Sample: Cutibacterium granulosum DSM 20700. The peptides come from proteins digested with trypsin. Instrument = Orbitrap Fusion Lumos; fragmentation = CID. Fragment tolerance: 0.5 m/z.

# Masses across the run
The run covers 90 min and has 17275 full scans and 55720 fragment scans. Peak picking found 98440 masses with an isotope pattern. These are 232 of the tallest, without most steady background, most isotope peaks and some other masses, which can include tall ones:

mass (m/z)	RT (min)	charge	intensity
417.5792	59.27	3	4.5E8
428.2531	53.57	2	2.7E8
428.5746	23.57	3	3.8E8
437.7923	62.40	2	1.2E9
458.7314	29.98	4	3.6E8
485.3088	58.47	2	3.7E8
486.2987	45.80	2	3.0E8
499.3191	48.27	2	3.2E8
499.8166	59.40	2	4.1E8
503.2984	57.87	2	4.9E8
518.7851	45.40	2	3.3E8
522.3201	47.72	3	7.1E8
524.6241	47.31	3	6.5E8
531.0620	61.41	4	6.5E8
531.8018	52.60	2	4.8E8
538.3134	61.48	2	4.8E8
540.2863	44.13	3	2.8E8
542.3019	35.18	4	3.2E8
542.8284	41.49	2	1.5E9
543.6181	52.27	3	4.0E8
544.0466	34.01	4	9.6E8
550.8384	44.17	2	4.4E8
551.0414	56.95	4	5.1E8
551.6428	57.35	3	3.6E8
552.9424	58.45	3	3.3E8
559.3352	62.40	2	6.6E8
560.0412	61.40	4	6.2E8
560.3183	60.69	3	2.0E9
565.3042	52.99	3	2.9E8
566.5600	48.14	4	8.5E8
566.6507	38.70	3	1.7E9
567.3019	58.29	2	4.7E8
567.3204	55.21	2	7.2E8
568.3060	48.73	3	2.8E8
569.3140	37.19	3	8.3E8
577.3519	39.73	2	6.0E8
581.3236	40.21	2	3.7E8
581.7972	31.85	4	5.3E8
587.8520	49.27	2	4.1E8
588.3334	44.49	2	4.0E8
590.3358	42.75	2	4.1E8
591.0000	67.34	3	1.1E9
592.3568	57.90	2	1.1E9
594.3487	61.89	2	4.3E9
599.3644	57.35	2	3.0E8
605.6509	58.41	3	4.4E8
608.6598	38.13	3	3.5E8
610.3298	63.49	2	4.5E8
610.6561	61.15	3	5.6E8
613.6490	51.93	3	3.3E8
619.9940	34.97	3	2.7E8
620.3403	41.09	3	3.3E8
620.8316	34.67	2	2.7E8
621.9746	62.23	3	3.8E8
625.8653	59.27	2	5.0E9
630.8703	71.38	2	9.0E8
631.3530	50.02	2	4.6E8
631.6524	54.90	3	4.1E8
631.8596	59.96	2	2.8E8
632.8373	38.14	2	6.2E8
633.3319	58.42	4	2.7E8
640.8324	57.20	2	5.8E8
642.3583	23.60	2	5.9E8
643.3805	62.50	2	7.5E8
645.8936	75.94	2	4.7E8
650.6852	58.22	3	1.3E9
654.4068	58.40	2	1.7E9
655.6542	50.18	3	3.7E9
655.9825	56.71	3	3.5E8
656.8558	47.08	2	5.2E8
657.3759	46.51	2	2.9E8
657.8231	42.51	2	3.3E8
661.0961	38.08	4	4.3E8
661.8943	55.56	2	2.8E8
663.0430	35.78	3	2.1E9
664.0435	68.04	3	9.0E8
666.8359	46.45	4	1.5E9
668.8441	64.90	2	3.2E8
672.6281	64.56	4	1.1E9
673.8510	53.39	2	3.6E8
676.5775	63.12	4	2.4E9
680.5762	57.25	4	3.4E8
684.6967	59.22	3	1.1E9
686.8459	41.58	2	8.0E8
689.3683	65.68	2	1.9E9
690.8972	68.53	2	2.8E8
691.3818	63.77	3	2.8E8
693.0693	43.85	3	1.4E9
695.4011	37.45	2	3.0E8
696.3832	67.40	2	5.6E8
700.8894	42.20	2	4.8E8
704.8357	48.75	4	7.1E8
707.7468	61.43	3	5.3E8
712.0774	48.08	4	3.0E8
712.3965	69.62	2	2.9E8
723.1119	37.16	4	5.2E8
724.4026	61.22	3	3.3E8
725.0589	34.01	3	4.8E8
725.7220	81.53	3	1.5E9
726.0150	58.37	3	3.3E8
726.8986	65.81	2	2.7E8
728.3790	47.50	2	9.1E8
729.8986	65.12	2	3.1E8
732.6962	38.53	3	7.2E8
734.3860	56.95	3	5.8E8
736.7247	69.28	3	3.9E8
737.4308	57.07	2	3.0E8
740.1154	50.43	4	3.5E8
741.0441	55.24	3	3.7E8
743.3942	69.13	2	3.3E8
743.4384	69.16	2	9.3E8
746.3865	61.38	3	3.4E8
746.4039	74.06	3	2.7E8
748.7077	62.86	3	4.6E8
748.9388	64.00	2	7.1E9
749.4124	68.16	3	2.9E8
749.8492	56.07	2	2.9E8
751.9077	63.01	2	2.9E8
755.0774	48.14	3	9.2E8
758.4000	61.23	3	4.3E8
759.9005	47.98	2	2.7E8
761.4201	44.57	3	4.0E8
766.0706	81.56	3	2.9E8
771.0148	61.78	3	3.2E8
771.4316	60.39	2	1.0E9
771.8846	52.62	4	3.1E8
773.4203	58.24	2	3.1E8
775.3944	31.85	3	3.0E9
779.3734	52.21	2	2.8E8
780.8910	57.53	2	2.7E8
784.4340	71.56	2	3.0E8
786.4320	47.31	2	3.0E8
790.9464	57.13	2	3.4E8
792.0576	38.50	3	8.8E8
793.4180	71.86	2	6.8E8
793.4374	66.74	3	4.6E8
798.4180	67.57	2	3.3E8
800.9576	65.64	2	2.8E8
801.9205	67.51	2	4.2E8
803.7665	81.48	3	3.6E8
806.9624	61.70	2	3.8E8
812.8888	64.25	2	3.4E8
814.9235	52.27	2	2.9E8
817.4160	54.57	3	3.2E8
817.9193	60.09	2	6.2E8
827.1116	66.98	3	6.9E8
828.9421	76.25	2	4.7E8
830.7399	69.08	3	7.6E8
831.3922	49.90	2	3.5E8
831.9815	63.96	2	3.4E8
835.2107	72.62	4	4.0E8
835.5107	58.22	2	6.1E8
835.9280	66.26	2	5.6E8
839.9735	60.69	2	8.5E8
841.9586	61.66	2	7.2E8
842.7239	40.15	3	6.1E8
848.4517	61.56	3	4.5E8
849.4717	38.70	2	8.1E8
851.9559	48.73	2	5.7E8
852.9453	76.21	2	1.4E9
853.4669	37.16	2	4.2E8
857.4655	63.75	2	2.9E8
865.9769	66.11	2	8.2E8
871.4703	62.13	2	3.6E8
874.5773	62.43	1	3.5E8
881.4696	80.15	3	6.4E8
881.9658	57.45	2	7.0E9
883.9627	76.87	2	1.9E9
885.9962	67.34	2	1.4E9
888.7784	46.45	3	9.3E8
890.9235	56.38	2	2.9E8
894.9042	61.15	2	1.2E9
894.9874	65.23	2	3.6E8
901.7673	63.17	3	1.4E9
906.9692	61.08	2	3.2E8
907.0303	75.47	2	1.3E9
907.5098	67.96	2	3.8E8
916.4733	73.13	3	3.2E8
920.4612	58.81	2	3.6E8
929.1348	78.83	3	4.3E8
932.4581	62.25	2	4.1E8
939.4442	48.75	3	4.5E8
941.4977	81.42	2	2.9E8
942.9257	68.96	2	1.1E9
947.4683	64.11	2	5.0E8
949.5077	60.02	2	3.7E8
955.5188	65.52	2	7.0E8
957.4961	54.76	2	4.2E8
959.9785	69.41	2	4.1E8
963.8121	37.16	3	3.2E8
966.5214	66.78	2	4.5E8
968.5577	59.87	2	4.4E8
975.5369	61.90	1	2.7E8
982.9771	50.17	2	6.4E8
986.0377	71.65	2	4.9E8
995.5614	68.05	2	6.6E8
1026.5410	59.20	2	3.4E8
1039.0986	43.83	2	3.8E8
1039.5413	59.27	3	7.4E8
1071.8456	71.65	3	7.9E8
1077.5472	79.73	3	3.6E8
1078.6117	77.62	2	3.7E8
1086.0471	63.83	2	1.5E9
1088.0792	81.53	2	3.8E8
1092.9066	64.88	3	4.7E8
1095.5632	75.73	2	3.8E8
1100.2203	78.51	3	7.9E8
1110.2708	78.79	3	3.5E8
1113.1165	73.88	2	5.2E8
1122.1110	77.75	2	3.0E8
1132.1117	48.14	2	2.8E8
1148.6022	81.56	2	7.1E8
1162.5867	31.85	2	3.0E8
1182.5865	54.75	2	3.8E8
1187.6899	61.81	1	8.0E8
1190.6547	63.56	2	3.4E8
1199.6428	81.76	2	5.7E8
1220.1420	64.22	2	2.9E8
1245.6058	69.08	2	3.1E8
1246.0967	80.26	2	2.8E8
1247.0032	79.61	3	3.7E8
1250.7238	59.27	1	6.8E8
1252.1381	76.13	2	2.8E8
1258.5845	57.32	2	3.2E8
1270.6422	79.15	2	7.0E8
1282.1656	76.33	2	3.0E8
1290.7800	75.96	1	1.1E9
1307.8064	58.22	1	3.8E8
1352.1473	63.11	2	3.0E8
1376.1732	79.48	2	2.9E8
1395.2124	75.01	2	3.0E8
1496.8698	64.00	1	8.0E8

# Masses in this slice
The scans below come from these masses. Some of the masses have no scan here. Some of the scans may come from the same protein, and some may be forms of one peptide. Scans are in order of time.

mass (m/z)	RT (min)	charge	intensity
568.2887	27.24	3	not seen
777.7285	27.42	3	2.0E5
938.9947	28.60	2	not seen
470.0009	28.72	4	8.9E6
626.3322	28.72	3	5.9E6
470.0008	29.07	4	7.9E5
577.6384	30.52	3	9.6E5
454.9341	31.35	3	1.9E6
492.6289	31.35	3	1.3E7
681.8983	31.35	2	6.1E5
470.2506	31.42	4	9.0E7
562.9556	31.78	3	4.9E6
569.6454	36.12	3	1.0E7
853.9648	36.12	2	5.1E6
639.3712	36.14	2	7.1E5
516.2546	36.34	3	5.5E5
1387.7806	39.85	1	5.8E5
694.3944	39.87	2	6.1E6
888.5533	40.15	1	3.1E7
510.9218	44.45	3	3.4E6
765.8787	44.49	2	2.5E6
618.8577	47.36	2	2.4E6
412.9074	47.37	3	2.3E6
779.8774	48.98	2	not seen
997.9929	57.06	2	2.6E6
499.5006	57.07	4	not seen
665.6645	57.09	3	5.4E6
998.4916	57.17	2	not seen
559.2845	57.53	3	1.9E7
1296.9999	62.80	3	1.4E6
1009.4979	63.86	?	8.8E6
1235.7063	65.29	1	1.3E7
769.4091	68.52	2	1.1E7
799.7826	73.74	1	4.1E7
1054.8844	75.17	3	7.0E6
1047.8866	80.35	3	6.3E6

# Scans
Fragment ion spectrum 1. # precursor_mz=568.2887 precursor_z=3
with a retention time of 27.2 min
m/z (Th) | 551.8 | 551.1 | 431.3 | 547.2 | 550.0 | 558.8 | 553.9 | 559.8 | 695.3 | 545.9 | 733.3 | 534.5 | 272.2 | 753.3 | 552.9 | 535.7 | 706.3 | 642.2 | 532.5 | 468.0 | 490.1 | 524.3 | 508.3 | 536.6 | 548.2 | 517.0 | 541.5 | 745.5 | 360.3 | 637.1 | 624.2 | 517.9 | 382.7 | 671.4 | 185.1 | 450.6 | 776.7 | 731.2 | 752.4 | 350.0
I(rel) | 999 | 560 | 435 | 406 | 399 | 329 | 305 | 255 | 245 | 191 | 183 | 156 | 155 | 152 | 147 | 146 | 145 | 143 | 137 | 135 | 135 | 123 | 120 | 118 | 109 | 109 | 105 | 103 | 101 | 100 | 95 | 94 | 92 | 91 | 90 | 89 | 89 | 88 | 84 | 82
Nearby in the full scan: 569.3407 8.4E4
Putative peptide: RDFTVNAM(+15.99)ALHAANR [highly likely, 90%]
Fragment assignments: y3 360.3, y4 431.3, y7 752.4, y8++ 450.6, b2 272.2, b6 733.3, b11++ 637.1

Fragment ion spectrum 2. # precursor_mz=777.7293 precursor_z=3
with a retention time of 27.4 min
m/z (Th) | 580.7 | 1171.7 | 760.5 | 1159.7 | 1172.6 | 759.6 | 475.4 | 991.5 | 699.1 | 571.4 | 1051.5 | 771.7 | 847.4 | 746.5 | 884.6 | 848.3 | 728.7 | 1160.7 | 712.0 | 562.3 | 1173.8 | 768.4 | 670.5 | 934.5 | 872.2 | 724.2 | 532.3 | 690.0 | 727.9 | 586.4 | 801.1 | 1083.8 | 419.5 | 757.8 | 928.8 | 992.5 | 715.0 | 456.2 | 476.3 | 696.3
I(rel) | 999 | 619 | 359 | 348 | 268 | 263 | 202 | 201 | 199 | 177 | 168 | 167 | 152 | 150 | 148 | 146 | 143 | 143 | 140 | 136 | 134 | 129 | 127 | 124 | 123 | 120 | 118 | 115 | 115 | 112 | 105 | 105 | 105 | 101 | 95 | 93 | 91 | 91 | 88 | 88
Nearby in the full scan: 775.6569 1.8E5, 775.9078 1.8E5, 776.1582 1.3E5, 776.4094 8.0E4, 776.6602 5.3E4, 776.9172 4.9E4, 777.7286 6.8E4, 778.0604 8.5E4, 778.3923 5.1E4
Putative peptide: VTVC(+57.02)KPAQTGEPAGSGDLSTVQK via the M+1 peak [highly likely, 90%]
Fragment assignments: y4 475.4, y5 562.3, y8 847.4, y9 934.5, y10 991.5, y12 1159.7, y12++ 580.7, y15++ 724.2, y18++ 872.2, b11 1171.7, b11++ 586.4, b13++ 670.5, b14++ 699.1, b19++ 928.8, b14-H2O++ 690.0, b22-H2O++ 1083.8, y12-H2O++ or b5-NH3 571.4, precursor-H2O+++ 771.7, y4 isotope 476.3, y10 isotope 992.5, y12 isotope 1160.7, b11 isotope 1172.6

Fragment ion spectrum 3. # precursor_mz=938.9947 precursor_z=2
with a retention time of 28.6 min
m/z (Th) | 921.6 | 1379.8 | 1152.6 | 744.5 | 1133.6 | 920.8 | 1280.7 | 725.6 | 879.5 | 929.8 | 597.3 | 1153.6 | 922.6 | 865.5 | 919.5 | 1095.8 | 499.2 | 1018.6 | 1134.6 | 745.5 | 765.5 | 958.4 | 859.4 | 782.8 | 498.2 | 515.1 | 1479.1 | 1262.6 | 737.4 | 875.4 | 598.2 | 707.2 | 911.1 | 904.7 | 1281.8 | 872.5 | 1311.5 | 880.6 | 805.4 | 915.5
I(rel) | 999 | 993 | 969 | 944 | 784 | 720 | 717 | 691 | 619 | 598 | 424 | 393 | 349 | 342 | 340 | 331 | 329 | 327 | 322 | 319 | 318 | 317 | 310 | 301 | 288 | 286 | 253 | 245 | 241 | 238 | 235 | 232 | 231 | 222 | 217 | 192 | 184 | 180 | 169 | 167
Putative peptide: FGGHVVQGHVDGTAQLVR [almost certain, 99%]
Fragment assignments: y7 744.5, y8 859.4, y9 958.4, y10 1095.8, y11 1152.6, y12 1280.7, y13 1379.8, y17++ 865.5, b5 498.2, b6 597.3, b9 919.5, b10 1018.6, b11 1133.6, y12-H2O 1262.6, precursor-H2O++ 929.8, y7 isotope 745.5, b11 isotope 1134.6, y11 isotope 1153.6, y12 isotope 1281.8

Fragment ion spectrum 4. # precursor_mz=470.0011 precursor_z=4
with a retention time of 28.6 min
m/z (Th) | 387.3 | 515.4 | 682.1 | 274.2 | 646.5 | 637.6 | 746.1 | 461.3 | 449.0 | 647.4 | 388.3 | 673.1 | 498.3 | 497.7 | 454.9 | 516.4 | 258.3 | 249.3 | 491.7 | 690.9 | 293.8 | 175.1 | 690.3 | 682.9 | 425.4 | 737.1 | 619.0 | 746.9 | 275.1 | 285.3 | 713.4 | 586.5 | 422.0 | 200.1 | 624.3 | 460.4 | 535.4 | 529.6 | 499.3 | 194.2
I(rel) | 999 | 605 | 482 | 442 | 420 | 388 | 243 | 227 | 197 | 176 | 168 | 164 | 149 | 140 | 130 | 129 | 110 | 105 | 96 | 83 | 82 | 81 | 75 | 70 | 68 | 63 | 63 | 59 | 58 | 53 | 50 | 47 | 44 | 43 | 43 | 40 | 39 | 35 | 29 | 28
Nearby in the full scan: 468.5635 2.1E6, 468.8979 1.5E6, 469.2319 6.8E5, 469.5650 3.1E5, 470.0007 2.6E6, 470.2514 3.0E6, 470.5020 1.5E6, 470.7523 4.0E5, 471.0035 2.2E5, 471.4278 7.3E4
Putative peptide: FGGHVVQGHVDGTAQLVR [highly likely, 90%]
Fragment assignments: y1 175.1, y2 274.2, y3 387.3, y3++ 194.2, y4 515.4, y4++ 258.3, y5 586.5, y5++ 293.8, y13++ 690.3, b4++ 200.1, b9++ 460.4, b13++ 646.5, b14++ 682.1, b15++ 746.1, b15+++ 497.7, b13-H2O++ 637.6, b5 or y4-NH3 498.3, y3 isotope 388.3, y4 isotope 516.4

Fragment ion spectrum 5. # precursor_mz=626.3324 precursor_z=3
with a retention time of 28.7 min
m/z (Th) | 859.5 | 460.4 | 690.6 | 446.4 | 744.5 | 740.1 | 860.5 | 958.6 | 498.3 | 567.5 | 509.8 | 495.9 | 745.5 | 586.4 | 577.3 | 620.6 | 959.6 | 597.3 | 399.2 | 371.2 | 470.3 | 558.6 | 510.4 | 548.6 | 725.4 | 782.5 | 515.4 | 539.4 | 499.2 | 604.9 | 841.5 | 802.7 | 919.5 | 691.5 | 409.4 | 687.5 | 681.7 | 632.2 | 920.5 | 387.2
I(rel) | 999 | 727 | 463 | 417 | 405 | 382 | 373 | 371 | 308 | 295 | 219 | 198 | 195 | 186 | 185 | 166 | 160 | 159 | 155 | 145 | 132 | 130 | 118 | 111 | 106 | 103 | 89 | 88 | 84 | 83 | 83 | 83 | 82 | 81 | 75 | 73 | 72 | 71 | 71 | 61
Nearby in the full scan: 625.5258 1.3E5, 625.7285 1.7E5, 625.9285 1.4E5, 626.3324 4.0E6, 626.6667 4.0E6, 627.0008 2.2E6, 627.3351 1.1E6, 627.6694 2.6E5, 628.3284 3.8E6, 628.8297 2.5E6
The same neutral mass as scan 4, in a different charge state and at about the same time. Recurring here: scan 4's b9++, y3, y4, y5 and y13++.
Putative peptide: FGGHVVQGHVDGTAQLVR [almost certain, 99%]
Fragment assignments: y3 387.2, y4 515.4, y5 586.4, y6 687.5, y7 744.5, y8 859.5, y9 958.6, y10++ 548.6, y13++ 690.6, y14++ 740.1, b4 399.2, b5 498.3, b6 597.3, b7 725.4, b8 782.5, b9 919.5, b9++ 460.4, b10++ 509.8, b11++ 567.5, b16++ 802.7, y8-H2O 841.5, a4 371.2, y10-H2O++ or y15+++ 539.4, precursor-H2O+++ 620.6, b5 isotope 499.2, y7 isotope 745.5, y8 isotope 860.5, y9 isotope 959.6

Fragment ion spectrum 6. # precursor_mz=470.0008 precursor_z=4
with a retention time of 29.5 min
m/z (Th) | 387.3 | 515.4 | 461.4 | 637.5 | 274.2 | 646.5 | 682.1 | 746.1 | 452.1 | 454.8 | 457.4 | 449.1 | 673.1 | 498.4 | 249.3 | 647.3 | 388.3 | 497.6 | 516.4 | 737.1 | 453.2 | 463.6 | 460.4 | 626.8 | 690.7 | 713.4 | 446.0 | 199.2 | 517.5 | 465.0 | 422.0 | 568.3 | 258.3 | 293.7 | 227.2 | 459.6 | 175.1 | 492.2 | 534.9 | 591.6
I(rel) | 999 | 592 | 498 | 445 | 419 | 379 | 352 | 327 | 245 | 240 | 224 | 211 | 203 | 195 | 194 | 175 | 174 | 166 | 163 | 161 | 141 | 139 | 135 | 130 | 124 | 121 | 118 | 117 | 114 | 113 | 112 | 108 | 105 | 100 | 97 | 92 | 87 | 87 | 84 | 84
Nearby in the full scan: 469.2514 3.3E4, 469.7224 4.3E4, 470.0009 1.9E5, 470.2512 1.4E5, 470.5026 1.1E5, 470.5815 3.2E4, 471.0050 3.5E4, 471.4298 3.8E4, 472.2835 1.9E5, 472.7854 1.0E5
Same precursor as scan 4. Shared peaks include that scan's b15++, y1, y2, y3, y4, y4++, y5++ and y13++.
Putative peptide: FGGHVVQGHVDGTAQLVR [highly likely, 90%]
Fragment assignments: y1 175.1, y2 274.2, y3 387.3, y4 515.4, y4++ 258.3, y5++ 293.7, y13++ 690.7, b9++ 460.4, b13++ 646.5, b14++ 682.1, b15++ 746.1, b13-H2O++ 637.5, b14-H2O++ 673.1, b5 or y4-NH3 498.4, y3 isotope 388.3, y4 isotope 516.4

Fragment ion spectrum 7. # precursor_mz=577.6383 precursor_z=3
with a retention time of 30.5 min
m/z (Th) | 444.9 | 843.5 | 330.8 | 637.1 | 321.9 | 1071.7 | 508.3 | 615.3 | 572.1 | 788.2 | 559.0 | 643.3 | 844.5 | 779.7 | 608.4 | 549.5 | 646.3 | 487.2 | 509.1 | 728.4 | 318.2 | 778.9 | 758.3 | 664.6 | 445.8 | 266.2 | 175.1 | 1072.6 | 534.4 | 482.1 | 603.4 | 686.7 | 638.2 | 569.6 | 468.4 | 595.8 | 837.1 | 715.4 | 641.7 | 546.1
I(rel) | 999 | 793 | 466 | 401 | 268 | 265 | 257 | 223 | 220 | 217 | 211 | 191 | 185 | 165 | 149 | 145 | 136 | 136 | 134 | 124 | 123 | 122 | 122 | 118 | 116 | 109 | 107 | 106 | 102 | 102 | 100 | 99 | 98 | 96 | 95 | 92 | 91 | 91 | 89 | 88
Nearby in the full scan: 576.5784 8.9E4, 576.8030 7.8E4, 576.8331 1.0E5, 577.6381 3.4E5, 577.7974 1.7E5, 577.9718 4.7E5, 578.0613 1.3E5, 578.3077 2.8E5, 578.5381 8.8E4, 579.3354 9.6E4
Putative peptide: RAGMAQLDLDETVRR [almost certain, 99%]
Fragment assignments: y1 175.1, y4++ 266.2, y5++ 330.8, y7++ 444.9, y9++ 559.0, y14++ 788.2, b5 487.2, b6 615.3, b7 728.4, b8 843.5, b10 1071.7, b14++ or y14-H2O++ 778.9, b8 isotope 844.5, b10 isotope 1072.6

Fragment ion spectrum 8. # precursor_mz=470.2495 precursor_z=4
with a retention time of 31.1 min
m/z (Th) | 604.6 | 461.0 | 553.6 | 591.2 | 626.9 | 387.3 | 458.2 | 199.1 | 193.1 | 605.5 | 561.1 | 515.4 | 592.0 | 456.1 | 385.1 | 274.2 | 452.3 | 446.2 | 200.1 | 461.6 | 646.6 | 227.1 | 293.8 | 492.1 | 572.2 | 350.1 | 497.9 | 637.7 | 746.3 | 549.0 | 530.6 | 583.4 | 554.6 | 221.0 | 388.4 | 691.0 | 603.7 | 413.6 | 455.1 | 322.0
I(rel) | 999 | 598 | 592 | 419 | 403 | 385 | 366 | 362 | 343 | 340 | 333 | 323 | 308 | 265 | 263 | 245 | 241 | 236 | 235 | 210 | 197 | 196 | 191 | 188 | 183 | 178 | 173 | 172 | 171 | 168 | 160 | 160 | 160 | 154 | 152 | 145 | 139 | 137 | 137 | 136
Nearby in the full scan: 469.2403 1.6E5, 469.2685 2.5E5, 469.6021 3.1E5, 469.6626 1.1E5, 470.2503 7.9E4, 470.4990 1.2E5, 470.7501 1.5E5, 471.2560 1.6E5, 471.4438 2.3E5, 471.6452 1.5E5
Putative peptide: unassigned

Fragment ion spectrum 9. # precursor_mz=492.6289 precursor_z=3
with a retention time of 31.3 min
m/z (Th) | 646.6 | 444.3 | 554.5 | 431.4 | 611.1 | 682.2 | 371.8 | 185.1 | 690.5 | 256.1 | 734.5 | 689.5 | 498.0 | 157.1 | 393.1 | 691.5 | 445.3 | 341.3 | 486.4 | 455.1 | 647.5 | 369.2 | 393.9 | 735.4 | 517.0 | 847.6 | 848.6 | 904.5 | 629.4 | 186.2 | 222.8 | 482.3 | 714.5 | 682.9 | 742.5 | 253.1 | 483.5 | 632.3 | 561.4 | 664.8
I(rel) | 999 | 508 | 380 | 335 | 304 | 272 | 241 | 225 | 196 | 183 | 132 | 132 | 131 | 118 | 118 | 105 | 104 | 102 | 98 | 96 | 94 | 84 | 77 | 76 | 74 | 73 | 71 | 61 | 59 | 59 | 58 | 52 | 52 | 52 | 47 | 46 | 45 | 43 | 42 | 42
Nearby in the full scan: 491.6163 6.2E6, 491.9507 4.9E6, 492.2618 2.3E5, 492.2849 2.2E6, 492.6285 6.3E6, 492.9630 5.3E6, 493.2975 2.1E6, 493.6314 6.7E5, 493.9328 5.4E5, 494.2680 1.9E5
Putative peptide: LAALLHDIGKPATR [almost certain, 99%]
Fragment assignments: y4 444.3, y4++ 222.8, y6 629.4, y7 742.5, y7++ 371.8, y9++ 498.0, y10++ 554.5, y11++ 611.1, y12++ 646.6, y12+++ 431.4, y13++ 682.2, y13+++ 455.1, b2 185.1, b3 256.1, b4 369.2, b5 482.3, b7 734.5, b8 847.6, b9 904.5, b10++ 517.0, a4 341.3, a2 or y1-H2O 157.1, y4 isotope 445.3, b7 isotope 735.4

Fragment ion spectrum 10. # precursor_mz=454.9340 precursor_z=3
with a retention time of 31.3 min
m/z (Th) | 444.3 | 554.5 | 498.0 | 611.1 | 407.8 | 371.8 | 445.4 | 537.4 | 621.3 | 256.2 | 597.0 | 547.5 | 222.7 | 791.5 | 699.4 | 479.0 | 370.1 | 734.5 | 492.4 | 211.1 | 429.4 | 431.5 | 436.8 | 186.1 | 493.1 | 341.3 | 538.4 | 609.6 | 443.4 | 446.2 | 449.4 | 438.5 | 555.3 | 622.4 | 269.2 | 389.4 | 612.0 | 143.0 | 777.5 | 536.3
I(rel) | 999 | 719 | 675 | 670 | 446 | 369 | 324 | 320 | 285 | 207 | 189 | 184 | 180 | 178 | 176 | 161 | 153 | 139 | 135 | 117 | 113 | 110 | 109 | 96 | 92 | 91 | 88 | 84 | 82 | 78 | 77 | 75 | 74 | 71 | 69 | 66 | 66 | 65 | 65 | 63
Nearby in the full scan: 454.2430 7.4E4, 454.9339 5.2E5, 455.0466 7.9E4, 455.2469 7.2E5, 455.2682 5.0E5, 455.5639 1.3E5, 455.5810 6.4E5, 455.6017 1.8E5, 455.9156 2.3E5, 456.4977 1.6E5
Against scan 9, this peptide measures about 113.08 Da lighter. The two peak together, so the shorter may have broken off the longer in the ion source. Recurring here: that scan's y4, y4++, y7++, y9++, y10++, y11++ and y12+++. Shifted by that mass: scan 9's b3 to 143.0 (b2 here), b4 to 256.2 (b3 here), b7 to 621.3 (b6 here), b8 to 734.5 (b7 here), b9 to 791.5 (b8 here).
Putative peptide: AALLHDIGKPATR [almost certain, 99%]
Fragment assignments: y4 444.3, y4++ 222.7, y7++ 371.8, y8++ 429.4, y9++ 498.0, y10++ 554.5, y10+++ 370.1, y11++ 611.1, y11+++ 407.8, y12+++ 431.5, b2 143.0, b3 256.2, b6 621.3, b7 734.5, b8 791.5, y4 isotope 445.4, b6 isotope 622.4

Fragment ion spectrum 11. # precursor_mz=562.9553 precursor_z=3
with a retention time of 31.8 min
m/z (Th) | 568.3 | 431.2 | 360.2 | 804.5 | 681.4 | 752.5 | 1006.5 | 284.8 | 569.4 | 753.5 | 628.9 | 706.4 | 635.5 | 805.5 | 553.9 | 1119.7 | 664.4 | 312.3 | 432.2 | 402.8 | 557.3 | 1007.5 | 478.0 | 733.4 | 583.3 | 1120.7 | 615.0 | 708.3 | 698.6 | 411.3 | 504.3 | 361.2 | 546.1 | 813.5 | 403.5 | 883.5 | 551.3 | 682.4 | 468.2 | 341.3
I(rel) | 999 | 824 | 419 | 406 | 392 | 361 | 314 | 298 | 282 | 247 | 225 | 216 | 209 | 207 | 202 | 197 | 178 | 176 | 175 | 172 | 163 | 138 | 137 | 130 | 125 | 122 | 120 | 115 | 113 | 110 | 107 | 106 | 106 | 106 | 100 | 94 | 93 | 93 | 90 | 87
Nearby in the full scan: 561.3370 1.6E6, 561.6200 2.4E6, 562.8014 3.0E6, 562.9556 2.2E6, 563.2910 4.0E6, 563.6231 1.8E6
Against scan 1, this peptide measures about 16.00 Da lighter. Recurring here: that scan's b6, y3, y4 and y7. Moved by the same mass, divided by the ion's charge: that scan's b11++ to 628.9.
Putative peptide: RDFTVNAMALHAANR [almost certain, 99%]
Fragment assignments: y3 360.2, y4 431.2, y5 568.3, y5++ 284.8, y6 681.4, y6++ 341.3, y7 752.5, y8 883.5, y9++ 478.0, y13++ 708.3, b6 733.4, b7 804.5, b7++ 402.8, b8++ 468.2, b9 1006.5, b10 1119.7, b11++ 628.9, y5-NH3 or b10-H2O++ 551.3, b12++ or y6-NH3 664.4, precursor-H2O+++ 557.3, y3 isotope 361.2, y4 isotope 432.2, y5 isotope 569.4, y6 isotope 682.4, b7 isotope 805.5, b9 isotope 1007.5, b10 isotope 1120.7

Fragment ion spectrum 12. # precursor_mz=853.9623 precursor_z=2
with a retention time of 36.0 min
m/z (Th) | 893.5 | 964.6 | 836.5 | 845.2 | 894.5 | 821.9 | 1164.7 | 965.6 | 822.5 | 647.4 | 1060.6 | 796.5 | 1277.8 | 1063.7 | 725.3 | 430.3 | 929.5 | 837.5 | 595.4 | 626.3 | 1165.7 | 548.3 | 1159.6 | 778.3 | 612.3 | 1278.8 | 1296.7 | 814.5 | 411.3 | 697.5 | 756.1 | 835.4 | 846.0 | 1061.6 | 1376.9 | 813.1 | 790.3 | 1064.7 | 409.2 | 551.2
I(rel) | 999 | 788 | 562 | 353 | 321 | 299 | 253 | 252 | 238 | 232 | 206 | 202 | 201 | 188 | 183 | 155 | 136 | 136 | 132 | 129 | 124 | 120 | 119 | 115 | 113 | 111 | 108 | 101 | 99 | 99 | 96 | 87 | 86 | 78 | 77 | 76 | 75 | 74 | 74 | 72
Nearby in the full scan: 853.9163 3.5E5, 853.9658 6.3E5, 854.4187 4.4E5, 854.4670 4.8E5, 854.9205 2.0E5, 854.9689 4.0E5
Putative peptide: GDSAVLTVAGPHTAVGVR [highly likely, 90%]
Fragment assignments: y8 836.5, y9 893.5, y10 964.6, y11 1063.7, y12 1164.7, y13 1277.8, b9 814.5, b7-H2O 626.3, b8-H2O 725.3, b9-H2O 796.5, b5 or y4 430.3, precursor-H2O++ 845.2, y8 isotope 837.5, y9 isotope 894.5, y10 isotope 965.6, y11 isotope 1064.7, y12 isotope 1165.7, y13 isotope 1278.8

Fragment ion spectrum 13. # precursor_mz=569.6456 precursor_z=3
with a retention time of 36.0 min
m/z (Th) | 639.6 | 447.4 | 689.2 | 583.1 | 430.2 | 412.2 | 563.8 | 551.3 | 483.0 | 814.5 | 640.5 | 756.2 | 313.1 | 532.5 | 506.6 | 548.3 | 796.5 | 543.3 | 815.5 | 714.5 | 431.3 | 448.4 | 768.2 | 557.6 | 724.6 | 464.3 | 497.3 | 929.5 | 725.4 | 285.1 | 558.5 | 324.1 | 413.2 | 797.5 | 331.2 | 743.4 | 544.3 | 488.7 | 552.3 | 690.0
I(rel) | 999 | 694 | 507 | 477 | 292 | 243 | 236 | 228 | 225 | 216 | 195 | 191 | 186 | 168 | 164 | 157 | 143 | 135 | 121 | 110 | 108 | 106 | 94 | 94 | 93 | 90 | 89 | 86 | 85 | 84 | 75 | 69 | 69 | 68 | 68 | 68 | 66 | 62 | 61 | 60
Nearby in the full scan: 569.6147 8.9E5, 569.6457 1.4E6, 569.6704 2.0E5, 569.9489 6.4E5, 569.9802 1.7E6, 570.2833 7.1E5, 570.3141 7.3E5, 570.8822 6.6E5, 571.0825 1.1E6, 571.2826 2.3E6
Putative peptide: GDSAVLTVAGPHTAVGVR [almost certain, 99%]
Fragment assignments: y9++ 447.4, y10++ 483.0, y11++ 532.5, y12++ 583.1, y15++ 724.6, y16++ 768.2, b6 543.3, b8 743.4, b9 814.5, b9-H2O 796.5, b4-H2O or y3-H2O 313.1, b5-H2O or y4-H2O 412.2, y4 or b5 430.2, y13++ or b14++ 639.6, y14++ or b15++ 689.2, precursor-H2O+++ 563.8, b9-H2O isotope 797.5, b9 isotope 815.5

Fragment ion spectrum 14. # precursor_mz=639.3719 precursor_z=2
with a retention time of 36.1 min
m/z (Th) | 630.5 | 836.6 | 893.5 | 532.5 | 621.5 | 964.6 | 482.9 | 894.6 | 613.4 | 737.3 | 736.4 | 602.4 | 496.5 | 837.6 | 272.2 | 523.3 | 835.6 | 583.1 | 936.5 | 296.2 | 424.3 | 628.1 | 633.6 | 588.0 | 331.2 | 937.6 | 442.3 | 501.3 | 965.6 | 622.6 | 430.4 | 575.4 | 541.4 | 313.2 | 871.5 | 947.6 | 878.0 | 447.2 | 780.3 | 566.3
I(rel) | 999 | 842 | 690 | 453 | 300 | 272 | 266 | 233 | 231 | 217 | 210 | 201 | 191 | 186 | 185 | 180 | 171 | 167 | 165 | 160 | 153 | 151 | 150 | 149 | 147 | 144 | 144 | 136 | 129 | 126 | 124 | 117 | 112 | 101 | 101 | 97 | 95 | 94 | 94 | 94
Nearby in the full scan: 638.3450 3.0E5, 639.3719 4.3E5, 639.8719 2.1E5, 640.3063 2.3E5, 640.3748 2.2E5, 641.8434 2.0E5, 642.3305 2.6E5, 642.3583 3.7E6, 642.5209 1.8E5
Relative to scan 12, this peptide measures about 429.18 Da lighter. The two peak together, so the shorter may have broken off the longer in the ion source. Recurring here: scan 12's y8, y9 and y10.
Putative peptide: LTVAGPHTAVGVR [almost certain, 99%]
Fragment assignments: y3 331.2, y4 430.4, y5 501.3, y6 602.4, y8 836.6, y9 893.5, y10 964.6, y10++ 482.9, y11++ 532.5, y12++ 583.1, b5 442.3, b10 947.6, y3-H2O 313.2, b3-H2O 296.2, b5-H2O 424.3, precursor-H2O++ 630.5, y8 isotope 837.6, y9 isotope 894.6, y10 isotope 965.6

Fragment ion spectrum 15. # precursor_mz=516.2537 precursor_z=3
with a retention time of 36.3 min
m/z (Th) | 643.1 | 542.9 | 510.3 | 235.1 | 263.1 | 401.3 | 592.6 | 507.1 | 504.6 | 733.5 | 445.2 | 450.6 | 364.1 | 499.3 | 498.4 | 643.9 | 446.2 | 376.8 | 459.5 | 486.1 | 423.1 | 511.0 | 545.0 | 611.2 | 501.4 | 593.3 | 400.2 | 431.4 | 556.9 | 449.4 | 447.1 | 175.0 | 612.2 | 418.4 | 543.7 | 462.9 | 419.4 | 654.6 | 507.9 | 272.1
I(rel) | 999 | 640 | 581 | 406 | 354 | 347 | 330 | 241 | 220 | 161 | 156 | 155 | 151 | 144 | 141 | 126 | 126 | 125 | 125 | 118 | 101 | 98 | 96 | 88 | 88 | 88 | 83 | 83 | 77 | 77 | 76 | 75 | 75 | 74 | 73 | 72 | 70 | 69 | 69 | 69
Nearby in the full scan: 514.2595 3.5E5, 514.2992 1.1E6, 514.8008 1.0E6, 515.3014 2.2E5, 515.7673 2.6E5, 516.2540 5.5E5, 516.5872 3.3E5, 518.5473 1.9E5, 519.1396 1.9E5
Putative peptide: DFTVNAM(+15.99)ALHAANR [almost certain, 99%]
Fragment assignments: y1 175.0, y4 431.4, y7++ 376.8, y8++ 450.6, y9++ 486.1, y10++ 542.9, y11++ 592.6, y12++ 643.1, b2 263.1, b3 364.1, y2-NH3 272.1, b4-H2O 445.2, a2 235.1, precursor-H2O+++ 510.3

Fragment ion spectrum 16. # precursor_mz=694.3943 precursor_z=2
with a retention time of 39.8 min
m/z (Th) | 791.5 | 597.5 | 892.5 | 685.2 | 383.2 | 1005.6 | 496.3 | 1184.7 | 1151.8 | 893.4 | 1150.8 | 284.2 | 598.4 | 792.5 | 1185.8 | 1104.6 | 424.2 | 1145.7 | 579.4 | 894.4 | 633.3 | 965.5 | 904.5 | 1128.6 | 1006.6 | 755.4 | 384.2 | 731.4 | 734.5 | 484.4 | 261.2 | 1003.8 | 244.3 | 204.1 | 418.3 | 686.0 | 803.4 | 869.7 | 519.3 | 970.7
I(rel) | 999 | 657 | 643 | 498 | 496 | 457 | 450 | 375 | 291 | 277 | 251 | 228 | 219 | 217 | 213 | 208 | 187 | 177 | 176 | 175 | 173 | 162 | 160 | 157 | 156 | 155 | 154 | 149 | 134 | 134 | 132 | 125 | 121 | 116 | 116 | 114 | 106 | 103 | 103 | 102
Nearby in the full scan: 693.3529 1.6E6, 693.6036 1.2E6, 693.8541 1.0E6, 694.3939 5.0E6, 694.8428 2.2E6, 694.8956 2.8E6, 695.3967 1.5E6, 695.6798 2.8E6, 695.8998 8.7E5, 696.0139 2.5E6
Putative peptide: AIVVITGTNTDVGK [almost certain, 99%]
Fragment assignments: y2 204.1, y4 418.3, y5 519.3, y6 633.3, y7 734.5, y8 791.5, y9 892.5, y10 1005.6, y11 1104.6, b3 284.2, b4 383.2, b5 496.3, b6 597.5, b8 755.4, b10 970.7, b12 1184.7, b6-H2O 579.4, precursor-H2O++ 685.2, b4 isotope 384.2, b6 isotope 598.4, y8 isotope 792.5, y9 isotope 893.4, y10 isotope 1006.6, b12 isotope 1185.8

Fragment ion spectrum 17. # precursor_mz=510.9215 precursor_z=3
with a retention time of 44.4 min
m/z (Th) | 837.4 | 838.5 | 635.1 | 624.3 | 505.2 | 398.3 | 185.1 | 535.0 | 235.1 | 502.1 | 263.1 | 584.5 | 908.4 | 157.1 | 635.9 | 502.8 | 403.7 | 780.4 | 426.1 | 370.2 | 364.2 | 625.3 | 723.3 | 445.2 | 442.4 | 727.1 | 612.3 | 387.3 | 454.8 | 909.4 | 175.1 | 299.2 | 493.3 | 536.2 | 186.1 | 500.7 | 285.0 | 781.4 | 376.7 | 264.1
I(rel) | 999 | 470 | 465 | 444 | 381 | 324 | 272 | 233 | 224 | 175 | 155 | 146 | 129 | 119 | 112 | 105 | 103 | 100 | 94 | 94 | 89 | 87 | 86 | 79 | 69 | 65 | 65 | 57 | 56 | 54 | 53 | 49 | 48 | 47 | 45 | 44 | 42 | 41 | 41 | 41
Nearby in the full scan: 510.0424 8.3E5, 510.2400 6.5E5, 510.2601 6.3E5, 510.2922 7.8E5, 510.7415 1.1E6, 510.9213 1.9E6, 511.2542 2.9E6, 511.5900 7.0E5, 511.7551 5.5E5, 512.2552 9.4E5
Compared with scan 15, this peptide measures about 16.00 Da lighter. The peaks in common include that scan's b2, b3, y1 and y7++. Shifted by that mass, divided by the ion's charge: that scan's y8++ to 442.4, y10++ to 535.0, y11++ to 584.5, y12++ to 635.1.
Putative peptide: DFTVNAMALHAANR [almost certain, 99%]
Fragment assignments: y1 175.1, y7++ 376.7, y8++ 442.4, y10++ 535.0, y11++ 584.5, y12++ 635.1, b2 263.1, b3 364.2, b8++ 426.1, y1-H2O 157.1, b4-H2O 445.2, a2 235.1, precursor-H2O+++ 505.2

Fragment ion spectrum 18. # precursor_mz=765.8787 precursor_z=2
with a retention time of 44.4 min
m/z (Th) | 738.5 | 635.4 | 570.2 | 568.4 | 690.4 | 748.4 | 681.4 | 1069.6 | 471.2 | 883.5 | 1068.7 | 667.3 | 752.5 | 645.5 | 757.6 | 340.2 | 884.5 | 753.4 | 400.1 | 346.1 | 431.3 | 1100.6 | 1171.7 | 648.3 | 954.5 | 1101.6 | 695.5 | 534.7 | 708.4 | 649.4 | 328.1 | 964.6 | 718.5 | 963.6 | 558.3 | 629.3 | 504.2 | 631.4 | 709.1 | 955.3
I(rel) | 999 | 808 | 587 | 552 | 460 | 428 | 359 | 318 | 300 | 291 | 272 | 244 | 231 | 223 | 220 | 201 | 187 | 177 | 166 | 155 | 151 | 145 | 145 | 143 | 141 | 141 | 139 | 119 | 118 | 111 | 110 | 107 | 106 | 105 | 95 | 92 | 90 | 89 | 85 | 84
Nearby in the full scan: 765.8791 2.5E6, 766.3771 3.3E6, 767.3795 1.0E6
Compared with scan 11, the neutral mass is about 156.10 Da lighter. Shared peaks include that scan's y4, y5, y6, y7, y8 and y13++. Moved by the same mass: that scan's b7 to 648.3 (b6 here), b10 to 963.6 (b9 here).
Putative peptide: DFTVNAMALHAANR [almost certain, 99%]
Fragment assignments: y4 431.3, y5 568.4, y6 681.4, y7 752.5, y8 883.5, y9 954.5, y10 1068.7, y13++ 708.4, b6 648.3, b9 963.6, b10 1100.6, b11 1171.7, b3-H2O 346.1, b6-NH3 631.4, y8 isotope 884.5, y9 isotope 955.3

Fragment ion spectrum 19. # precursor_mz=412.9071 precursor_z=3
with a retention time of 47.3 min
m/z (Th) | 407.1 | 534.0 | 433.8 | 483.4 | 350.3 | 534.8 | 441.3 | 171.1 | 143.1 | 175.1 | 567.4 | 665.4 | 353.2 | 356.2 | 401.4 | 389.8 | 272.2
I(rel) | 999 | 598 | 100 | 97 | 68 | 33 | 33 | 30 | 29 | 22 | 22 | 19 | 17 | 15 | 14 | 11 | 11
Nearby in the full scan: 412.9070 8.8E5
Putative peptide: GLTVAQLLEHR [almost certain, 99%]
Fragment assignments: y1 175.1, y3 441.3, y7++ 433.8, y8++ 483.4, y9++ 534.0, b2 171.1, b3 272.2, a2 143.1, precursor-H2O+++ 407.1

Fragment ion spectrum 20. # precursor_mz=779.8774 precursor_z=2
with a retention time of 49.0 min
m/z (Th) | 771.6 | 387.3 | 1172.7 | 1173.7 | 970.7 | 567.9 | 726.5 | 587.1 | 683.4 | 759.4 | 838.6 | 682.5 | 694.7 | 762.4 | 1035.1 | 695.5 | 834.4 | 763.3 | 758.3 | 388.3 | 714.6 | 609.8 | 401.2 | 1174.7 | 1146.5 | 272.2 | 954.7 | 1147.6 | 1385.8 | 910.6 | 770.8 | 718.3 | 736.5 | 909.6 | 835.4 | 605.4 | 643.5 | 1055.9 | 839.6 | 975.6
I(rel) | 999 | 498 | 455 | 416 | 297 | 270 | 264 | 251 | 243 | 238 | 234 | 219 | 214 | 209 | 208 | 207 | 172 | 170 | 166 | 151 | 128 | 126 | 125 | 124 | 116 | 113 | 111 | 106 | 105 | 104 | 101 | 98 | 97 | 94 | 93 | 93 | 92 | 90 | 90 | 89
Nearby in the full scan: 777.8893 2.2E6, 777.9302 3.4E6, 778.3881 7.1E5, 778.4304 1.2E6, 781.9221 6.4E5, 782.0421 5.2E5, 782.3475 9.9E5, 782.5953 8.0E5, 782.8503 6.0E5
Putative peptide: unknown

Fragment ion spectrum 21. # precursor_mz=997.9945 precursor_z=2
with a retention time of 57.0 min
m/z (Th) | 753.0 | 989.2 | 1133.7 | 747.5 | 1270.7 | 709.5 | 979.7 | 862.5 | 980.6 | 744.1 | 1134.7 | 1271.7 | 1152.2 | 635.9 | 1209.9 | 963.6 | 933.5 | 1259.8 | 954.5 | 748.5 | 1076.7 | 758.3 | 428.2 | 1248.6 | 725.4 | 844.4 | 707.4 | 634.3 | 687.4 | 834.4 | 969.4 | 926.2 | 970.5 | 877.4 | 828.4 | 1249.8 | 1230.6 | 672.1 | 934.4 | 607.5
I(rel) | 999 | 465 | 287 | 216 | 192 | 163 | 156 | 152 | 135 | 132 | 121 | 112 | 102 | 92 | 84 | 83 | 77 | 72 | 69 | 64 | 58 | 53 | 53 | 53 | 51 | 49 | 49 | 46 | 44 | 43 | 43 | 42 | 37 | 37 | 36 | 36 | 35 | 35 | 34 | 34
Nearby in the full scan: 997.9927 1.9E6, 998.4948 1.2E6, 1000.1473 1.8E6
Putative peptide: EFVDPHHGLTDLASGMLR [almost certain, 99%]
Fragment assignments: y6 634.3, y7 747.5, y9 963.6, y10 1076.7, y11 1133.7, y12 1270.7, y12++ 635.9, y14++ 753.0, y17++ 933.5, b6 725.4, b11 1248.6, y14-H2O++ 744.1, b6-H2O 707.4, b7-H2O 844.4, b11-H2O 1230.6, a7 834.4, b7 or y8 862.5, precursor-H2O++ 989.2, y7 isotope 748.5, y11 isotope 1134.7, b11 isotope 1249.8, y12 isotope 1271.7

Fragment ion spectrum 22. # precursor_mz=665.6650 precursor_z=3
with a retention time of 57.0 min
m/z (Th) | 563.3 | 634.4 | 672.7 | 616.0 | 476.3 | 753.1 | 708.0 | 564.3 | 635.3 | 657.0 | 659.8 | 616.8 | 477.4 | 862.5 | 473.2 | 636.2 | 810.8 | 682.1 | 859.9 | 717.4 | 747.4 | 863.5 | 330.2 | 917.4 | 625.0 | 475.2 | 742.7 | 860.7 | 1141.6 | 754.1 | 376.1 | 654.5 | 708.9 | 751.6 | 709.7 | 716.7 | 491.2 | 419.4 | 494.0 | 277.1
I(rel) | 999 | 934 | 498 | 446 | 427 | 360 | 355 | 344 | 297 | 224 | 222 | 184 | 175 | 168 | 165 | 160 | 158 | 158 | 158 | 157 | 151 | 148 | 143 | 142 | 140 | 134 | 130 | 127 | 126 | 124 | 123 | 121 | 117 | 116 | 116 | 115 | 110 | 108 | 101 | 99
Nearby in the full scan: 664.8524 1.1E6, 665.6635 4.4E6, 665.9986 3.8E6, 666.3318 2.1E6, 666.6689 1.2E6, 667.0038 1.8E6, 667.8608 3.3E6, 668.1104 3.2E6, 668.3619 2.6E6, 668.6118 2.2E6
The same neutral mass as scan 21, at another charge and at about the same time. Recurring here: that scan's y6, y7 and y14++.
Putative peptide: EFVDPHHGLTDLASGMLR [almost certain, 99%]
Fragment assignments: y3 419.4, y4 476.3, y5 563.3, y6 634.4, y7 747.4, y8 862.5, y14++ 753.1, y15++ 810.8, y16++ 859.9, b2 277.1, b3 376.1, b4 491.2, b11++ 625.0, b13++ 716.7, b11-H2O++ 616.0, b12-H2O++ 672.7, b13-H2O++ 708.0, b14-H2O++ 751.6, b4-H2O or y9-H2O++ 473.2, precursor-H2O+++ 659.8, y4 isotope 477.4, y5 isotope 564.3, y6 isotope 635.3

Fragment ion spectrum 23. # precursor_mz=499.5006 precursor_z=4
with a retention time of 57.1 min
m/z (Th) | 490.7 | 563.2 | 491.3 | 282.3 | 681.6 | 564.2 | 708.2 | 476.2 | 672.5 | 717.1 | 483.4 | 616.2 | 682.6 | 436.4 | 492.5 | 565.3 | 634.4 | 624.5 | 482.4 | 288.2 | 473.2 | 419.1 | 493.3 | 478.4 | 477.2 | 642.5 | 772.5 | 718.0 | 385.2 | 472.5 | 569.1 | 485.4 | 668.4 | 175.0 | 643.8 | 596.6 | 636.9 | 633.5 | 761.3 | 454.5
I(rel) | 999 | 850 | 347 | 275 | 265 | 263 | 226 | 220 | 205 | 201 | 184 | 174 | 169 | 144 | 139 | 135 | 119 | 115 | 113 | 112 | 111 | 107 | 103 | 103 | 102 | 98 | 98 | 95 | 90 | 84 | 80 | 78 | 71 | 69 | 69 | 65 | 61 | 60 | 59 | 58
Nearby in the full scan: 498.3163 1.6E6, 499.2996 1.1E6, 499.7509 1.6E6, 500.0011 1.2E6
Same neutral mass as scan 22, in a different charge state and at about the same time. Recurring here: scan 22's b4, b13++, y3, y4, y5 and y6.
Putative peptide: EFVDPHHGLTDLASGMLR [almost certain, 99%]
Fragment assignments: y1 175.0, y2 288.2, y3 419.1, y4 476.2, y5 563.2, y5++ 282.3, y6 634.4, y9++ 482.4, b4 491.3, b12++ 681.6, b13++ 717.1, b13+++ 478.4, b12-H2O++ 672.5, b4-H2O or y9-H2O++ 473.2, b4 isotope 492.5, y5 isotope 564.2

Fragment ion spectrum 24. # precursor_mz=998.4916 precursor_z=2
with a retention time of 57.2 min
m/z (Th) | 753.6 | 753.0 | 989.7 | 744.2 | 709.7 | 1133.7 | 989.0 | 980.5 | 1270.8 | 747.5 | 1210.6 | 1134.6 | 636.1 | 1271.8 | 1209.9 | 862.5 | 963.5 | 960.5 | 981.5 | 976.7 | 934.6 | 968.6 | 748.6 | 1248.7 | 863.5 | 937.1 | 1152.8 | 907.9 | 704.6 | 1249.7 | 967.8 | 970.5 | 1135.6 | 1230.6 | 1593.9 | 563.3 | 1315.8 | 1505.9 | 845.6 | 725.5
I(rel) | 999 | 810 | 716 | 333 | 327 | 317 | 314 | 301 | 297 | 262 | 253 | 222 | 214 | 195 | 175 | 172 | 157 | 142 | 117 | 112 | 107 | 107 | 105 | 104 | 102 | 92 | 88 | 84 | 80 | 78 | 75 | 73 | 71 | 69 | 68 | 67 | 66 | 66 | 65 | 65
Putative peptide: EFVDPHHGLTDLASGMLR via the M+1 peak [highly likely, 90%]
Fragment assignments: y5 563.3, y7 747.5, y9 963.5, y11 1133.7, y12 1270.8, y12++ 636.1, y13++ 704.6, y14++ 753.0, b6 725.5, b11 1248.7, y8-NH3 845.6, y14-H2O++ 744.2, b11-H2O 1230.6, b7 or y8 862.5, precursor-H2O++ 989.0, y7 isotope 748.6, y11 isotope 1134.6, b11 isotope 1249.7, y12 isotope 1271.8

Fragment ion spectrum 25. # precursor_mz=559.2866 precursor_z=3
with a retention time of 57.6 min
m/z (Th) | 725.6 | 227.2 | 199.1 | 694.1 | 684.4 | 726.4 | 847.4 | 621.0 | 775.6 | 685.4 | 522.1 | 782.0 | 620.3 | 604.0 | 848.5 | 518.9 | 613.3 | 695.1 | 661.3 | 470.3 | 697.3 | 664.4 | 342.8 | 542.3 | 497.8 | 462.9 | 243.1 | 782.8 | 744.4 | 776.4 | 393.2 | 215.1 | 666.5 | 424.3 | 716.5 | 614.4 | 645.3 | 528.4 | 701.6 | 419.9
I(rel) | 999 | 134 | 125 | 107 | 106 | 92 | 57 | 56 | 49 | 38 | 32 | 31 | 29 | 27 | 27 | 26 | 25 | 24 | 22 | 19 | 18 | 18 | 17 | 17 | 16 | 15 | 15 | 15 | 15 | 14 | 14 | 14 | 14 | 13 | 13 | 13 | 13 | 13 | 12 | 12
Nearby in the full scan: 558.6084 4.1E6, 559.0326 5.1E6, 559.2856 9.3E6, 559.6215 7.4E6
Putative peptide: LLGADAVHDYVEFAR [almost certain, 99%]
Fragment assignments: y4 522.1, y8++ 518.9, y11++ 661.3, y13++ 725.6, y14++ 782.0, b2 227.2, a2 199.1

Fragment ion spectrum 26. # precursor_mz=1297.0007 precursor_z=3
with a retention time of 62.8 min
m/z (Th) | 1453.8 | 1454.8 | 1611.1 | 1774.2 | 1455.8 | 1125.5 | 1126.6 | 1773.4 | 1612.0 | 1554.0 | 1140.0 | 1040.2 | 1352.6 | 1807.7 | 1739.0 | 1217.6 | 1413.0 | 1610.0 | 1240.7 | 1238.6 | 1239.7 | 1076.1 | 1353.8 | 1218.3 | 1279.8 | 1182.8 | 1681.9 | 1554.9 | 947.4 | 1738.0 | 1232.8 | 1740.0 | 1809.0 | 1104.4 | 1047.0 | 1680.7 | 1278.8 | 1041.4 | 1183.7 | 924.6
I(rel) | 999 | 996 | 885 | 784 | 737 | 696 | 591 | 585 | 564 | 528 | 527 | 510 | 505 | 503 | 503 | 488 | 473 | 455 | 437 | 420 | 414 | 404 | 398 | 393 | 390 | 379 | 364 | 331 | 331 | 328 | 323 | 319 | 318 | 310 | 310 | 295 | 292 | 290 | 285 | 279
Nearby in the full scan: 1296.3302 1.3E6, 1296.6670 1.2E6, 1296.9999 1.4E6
Putative peptide: ANDIATALGGPC(+57.02)LRIDDLRADDLVNVVSQLDPTQPR [more likely than not, 65%] or anything else [less likely, 35%]
Fragment assignments: y15 1680.7, y15 isotope 1681.9

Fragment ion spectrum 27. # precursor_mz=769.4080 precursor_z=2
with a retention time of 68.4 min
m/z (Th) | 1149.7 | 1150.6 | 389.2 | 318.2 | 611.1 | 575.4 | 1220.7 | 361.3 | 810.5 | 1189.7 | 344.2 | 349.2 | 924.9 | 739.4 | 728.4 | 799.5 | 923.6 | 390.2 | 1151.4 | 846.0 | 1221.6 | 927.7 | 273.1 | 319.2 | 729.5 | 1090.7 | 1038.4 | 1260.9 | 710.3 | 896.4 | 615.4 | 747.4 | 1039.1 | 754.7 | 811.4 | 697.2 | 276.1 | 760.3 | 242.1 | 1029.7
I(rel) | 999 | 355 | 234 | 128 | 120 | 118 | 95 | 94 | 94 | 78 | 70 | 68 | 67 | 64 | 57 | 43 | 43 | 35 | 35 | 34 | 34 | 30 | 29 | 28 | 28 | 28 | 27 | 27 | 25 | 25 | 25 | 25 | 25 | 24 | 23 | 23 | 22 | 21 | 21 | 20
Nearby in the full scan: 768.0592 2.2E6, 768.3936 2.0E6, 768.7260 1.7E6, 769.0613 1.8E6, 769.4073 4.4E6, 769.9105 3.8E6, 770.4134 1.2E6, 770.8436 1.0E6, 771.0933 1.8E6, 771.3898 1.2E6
Putative peptide: FGLAPELAQYVAMK [almost certain, 99%]
Fragment assignments: y3 349.2, y6 739.4, y7 810.5, y8 923.6, y10 1149.7, y10++ 575.4, y11 1220.7, y11++ 611.1, b3 318.2, b4 389.2, b6 615.4, b7 728.4, b8 799.5, b10 1090.7, b11 1189.7, b7-H2O 710.3, a4 361.3, b4 isotope 390.2, b7 isotope 729.5, y7 isotope 811.4, y10 isotope 1150.6, y11 isotope 1221.6

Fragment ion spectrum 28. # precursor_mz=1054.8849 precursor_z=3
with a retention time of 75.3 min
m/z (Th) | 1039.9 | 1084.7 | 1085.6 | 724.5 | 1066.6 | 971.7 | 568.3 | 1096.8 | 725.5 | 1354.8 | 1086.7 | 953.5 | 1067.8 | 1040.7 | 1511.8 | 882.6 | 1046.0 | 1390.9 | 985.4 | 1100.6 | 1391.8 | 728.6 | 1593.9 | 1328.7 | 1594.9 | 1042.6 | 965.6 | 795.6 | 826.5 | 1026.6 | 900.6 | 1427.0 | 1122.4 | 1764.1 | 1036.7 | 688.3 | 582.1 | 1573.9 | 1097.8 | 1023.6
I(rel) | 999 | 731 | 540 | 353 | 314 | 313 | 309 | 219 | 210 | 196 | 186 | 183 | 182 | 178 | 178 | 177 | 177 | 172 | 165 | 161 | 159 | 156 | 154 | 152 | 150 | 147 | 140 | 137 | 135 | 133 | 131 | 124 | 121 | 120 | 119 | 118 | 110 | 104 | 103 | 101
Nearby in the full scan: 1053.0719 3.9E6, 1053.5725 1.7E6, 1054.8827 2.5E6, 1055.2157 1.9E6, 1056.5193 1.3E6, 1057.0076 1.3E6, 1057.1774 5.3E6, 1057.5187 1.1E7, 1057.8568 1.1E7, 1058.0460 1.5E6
Putative peptide: unknown

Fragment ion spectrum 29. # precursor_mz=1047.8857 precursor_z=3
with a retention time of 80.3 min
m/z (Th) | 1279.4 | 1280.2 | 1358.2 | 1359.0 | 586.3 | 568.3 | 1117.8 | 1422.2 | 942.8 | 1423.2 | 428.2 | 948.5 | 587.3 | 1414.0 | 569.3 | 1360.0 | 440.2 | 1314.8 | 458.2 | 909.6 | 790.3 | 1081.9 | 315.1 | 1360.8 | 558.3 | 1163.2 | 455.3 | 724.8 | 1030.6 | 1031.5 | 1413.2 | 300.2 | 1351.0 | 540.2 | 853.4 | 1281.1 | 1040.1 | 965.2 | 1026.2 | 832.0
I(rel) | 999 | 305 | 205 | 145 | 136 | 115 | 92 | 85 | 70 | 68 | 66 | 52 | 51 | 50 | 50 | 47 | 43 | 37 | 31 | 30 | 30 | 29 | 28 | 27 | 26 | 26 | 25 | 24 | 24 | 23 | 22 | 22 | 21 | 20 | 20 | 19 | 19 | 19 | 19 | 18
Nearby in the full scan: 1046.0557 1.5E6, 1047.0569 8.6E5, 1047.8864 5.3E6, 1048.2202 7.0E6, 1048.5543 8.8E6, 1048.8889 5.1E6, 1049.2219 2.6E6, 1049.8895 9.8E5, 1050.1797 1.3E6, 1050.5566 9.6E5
Putative peptide: LWQSAPLIADLGALFADSGHDLYLVGGSVR [about even, 60%] or anything else [about even, 40%]
Fragment assignments: y27++ 1358.2, y28++ 1422.2, y28+++ 948.5, b2 300.2, b3 428.2, b5 586.3, b8 909.6, y5-NH3 458.2, b5-H2O 568.3, a5 558.3, b5 isotope 587.3

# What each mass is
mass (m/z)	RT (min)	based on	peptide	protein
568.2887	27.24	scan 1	RDFTVNAM(+15.99)ALHAANR	RNA nucleotidyltransferase (A0A9X5LT39)
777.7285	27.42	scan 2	VTVC(+57.02)KPAQTGEPAGSGDLSTVQK via the M+1 peak	bioD
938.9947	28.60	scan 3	FGGHVVQGHVDGTAQLVR	Riboflavin synthase (A0A9X5LTG4)
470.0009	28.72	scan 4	FGGHVVQGHVDGTAQLVR	Riboflavin synthase (A0A9X5LTG4)
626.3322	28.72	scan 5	FGGHVVQGHVDGTAQLVR	Riboflavin synthase (A0A9X5LTG4)
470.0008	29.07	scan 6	FGGHVVQGHVDGTAQLVR	Riboflavin synthase (A0A9X5LTG4)
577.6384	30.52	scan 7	RAGMAQLDLDETVRR	bioD
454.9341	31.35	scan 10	AALLHDIGKPATR	RNA nucleotidyltransferase (A0A9X5LT39)
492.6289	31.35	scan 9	LAALLHDIGKPATR	RNA nucleotidyltransferase (A0A9X5LT39)
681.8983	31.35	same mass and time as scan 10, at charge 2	AALLHDIGKPATR	RNA nucleotidyltransferase (A0A9X5LT39)
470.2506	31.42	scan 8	unlabelled	-
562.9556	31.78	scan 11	RDFTVNAMALHAANR	RNA nucleotidyltransferase (A0A9X5LT39)
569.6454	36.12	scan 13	GDSAVLTVAGPHTAVGVR	Riboflavin synthase (A0A9X5LTG4)
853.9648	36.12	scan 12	GDSAVLTVAGPHTAVGVR	Riboflavin synthase (A0A9X5LTG4)
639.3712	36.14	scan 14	LTVAGPHTAVGVR	Riboflavin synthase (A0A9X5LTG4)
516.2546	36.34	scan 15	DFTVNAM(+15.99)ALHAANR	RNA nucleotidyltransferase (A0A9X5LT39)
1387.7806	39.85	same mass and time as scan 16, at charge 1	AIVVITGTNTDVGK	bioD
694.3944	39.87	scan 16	AIVVITGTNTDVGK	bioD
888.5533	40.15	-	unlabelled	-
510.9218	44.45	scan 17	DFTVNAMALHAANR	RNA nucleotidyltransferase (A0A9X5LT39)
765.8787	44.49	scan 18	DFTVNAMALHAANR	RNA nucleotidyltransferase (A0A9X5LT39)
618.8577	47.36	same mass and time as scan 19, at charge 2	GLTVAQLLEHR	RNA nucleotidyltransferase (A0A9X5LT39)
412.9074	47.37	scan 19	GLTVAQLLEHR	RNA nucleotidyltransferase (A0A9X5LT39)
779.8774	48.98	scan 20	unlabelled	-
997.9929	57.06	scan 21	EFVDPHHGLTDLASGMLR	RNA nucleotidyltransferase (A0A9X5LT39)
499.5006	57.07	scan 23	EFVDPHHGLTDLASGMLR	RNA nucleotidyltransferase (A0A9X5LT39)
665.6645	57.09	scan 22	EFVDPHHGLTDLASGMLR	RNA nucleotidyltransferase (A0A9X5LT39)
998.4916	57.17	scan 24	EFVDPHHGLTDLASGMLR via the M+1 peak	RNA nucleotidyltransferase (A0A9X5LT39)
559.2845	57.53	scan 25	LLGADAVHDYVEFAR	bioD
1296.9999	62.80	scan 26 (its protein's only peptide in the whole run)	ANDIATALGGPC(+57.02)LRIDDLRADDLVNVVSQLDPTQPR (uncertain)	Magnesium chelatase (A0A9X5LTQ7), if the peptide is right (rests on one peptide)
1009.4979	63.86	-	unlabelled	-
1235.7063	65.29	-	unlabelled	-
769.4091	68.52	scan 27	FGLAPELAQYVAMK	Riboflavin synthase (A0A9X5LTG4)
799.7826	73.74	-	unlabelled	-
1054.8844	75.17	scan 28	unlabelled	-
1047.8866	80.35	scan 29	LWQSAPLIADLGALFADSGHDLYLVGGSVR (uncertain)	RNA nucleotidyltransferase (A0A9X5LT39), if the peptide is right

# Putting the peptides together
- Scans 1, 9, 10, 11, 15, 17, 18, 19, 21, 22, 23 and 24: 6 peptides of RNA nucleotidyltransferase (L860_06880, A0A9X5LT39). These scans cover residues 21-31, 148-180 and 310-323 of its 500 residues. Scan 29 may belong here too.
- Scans 2, 7, 16 and 25: 4 peptides of ATP-dependent dethiobiotin synthetase BioD (bioD, U1FAJ0). These scans cover residues 2-15, 33-70 and 83-97 of its 225 residues.
- Scans 3, 4, 5, 6, 12, 13, 14 and 27: 4 peptides of Riboflavin synthase (L860_12280, A0A9X5LTG4). These scans cover residues 19-36, 93-110 and 122-135 of its 209 residues.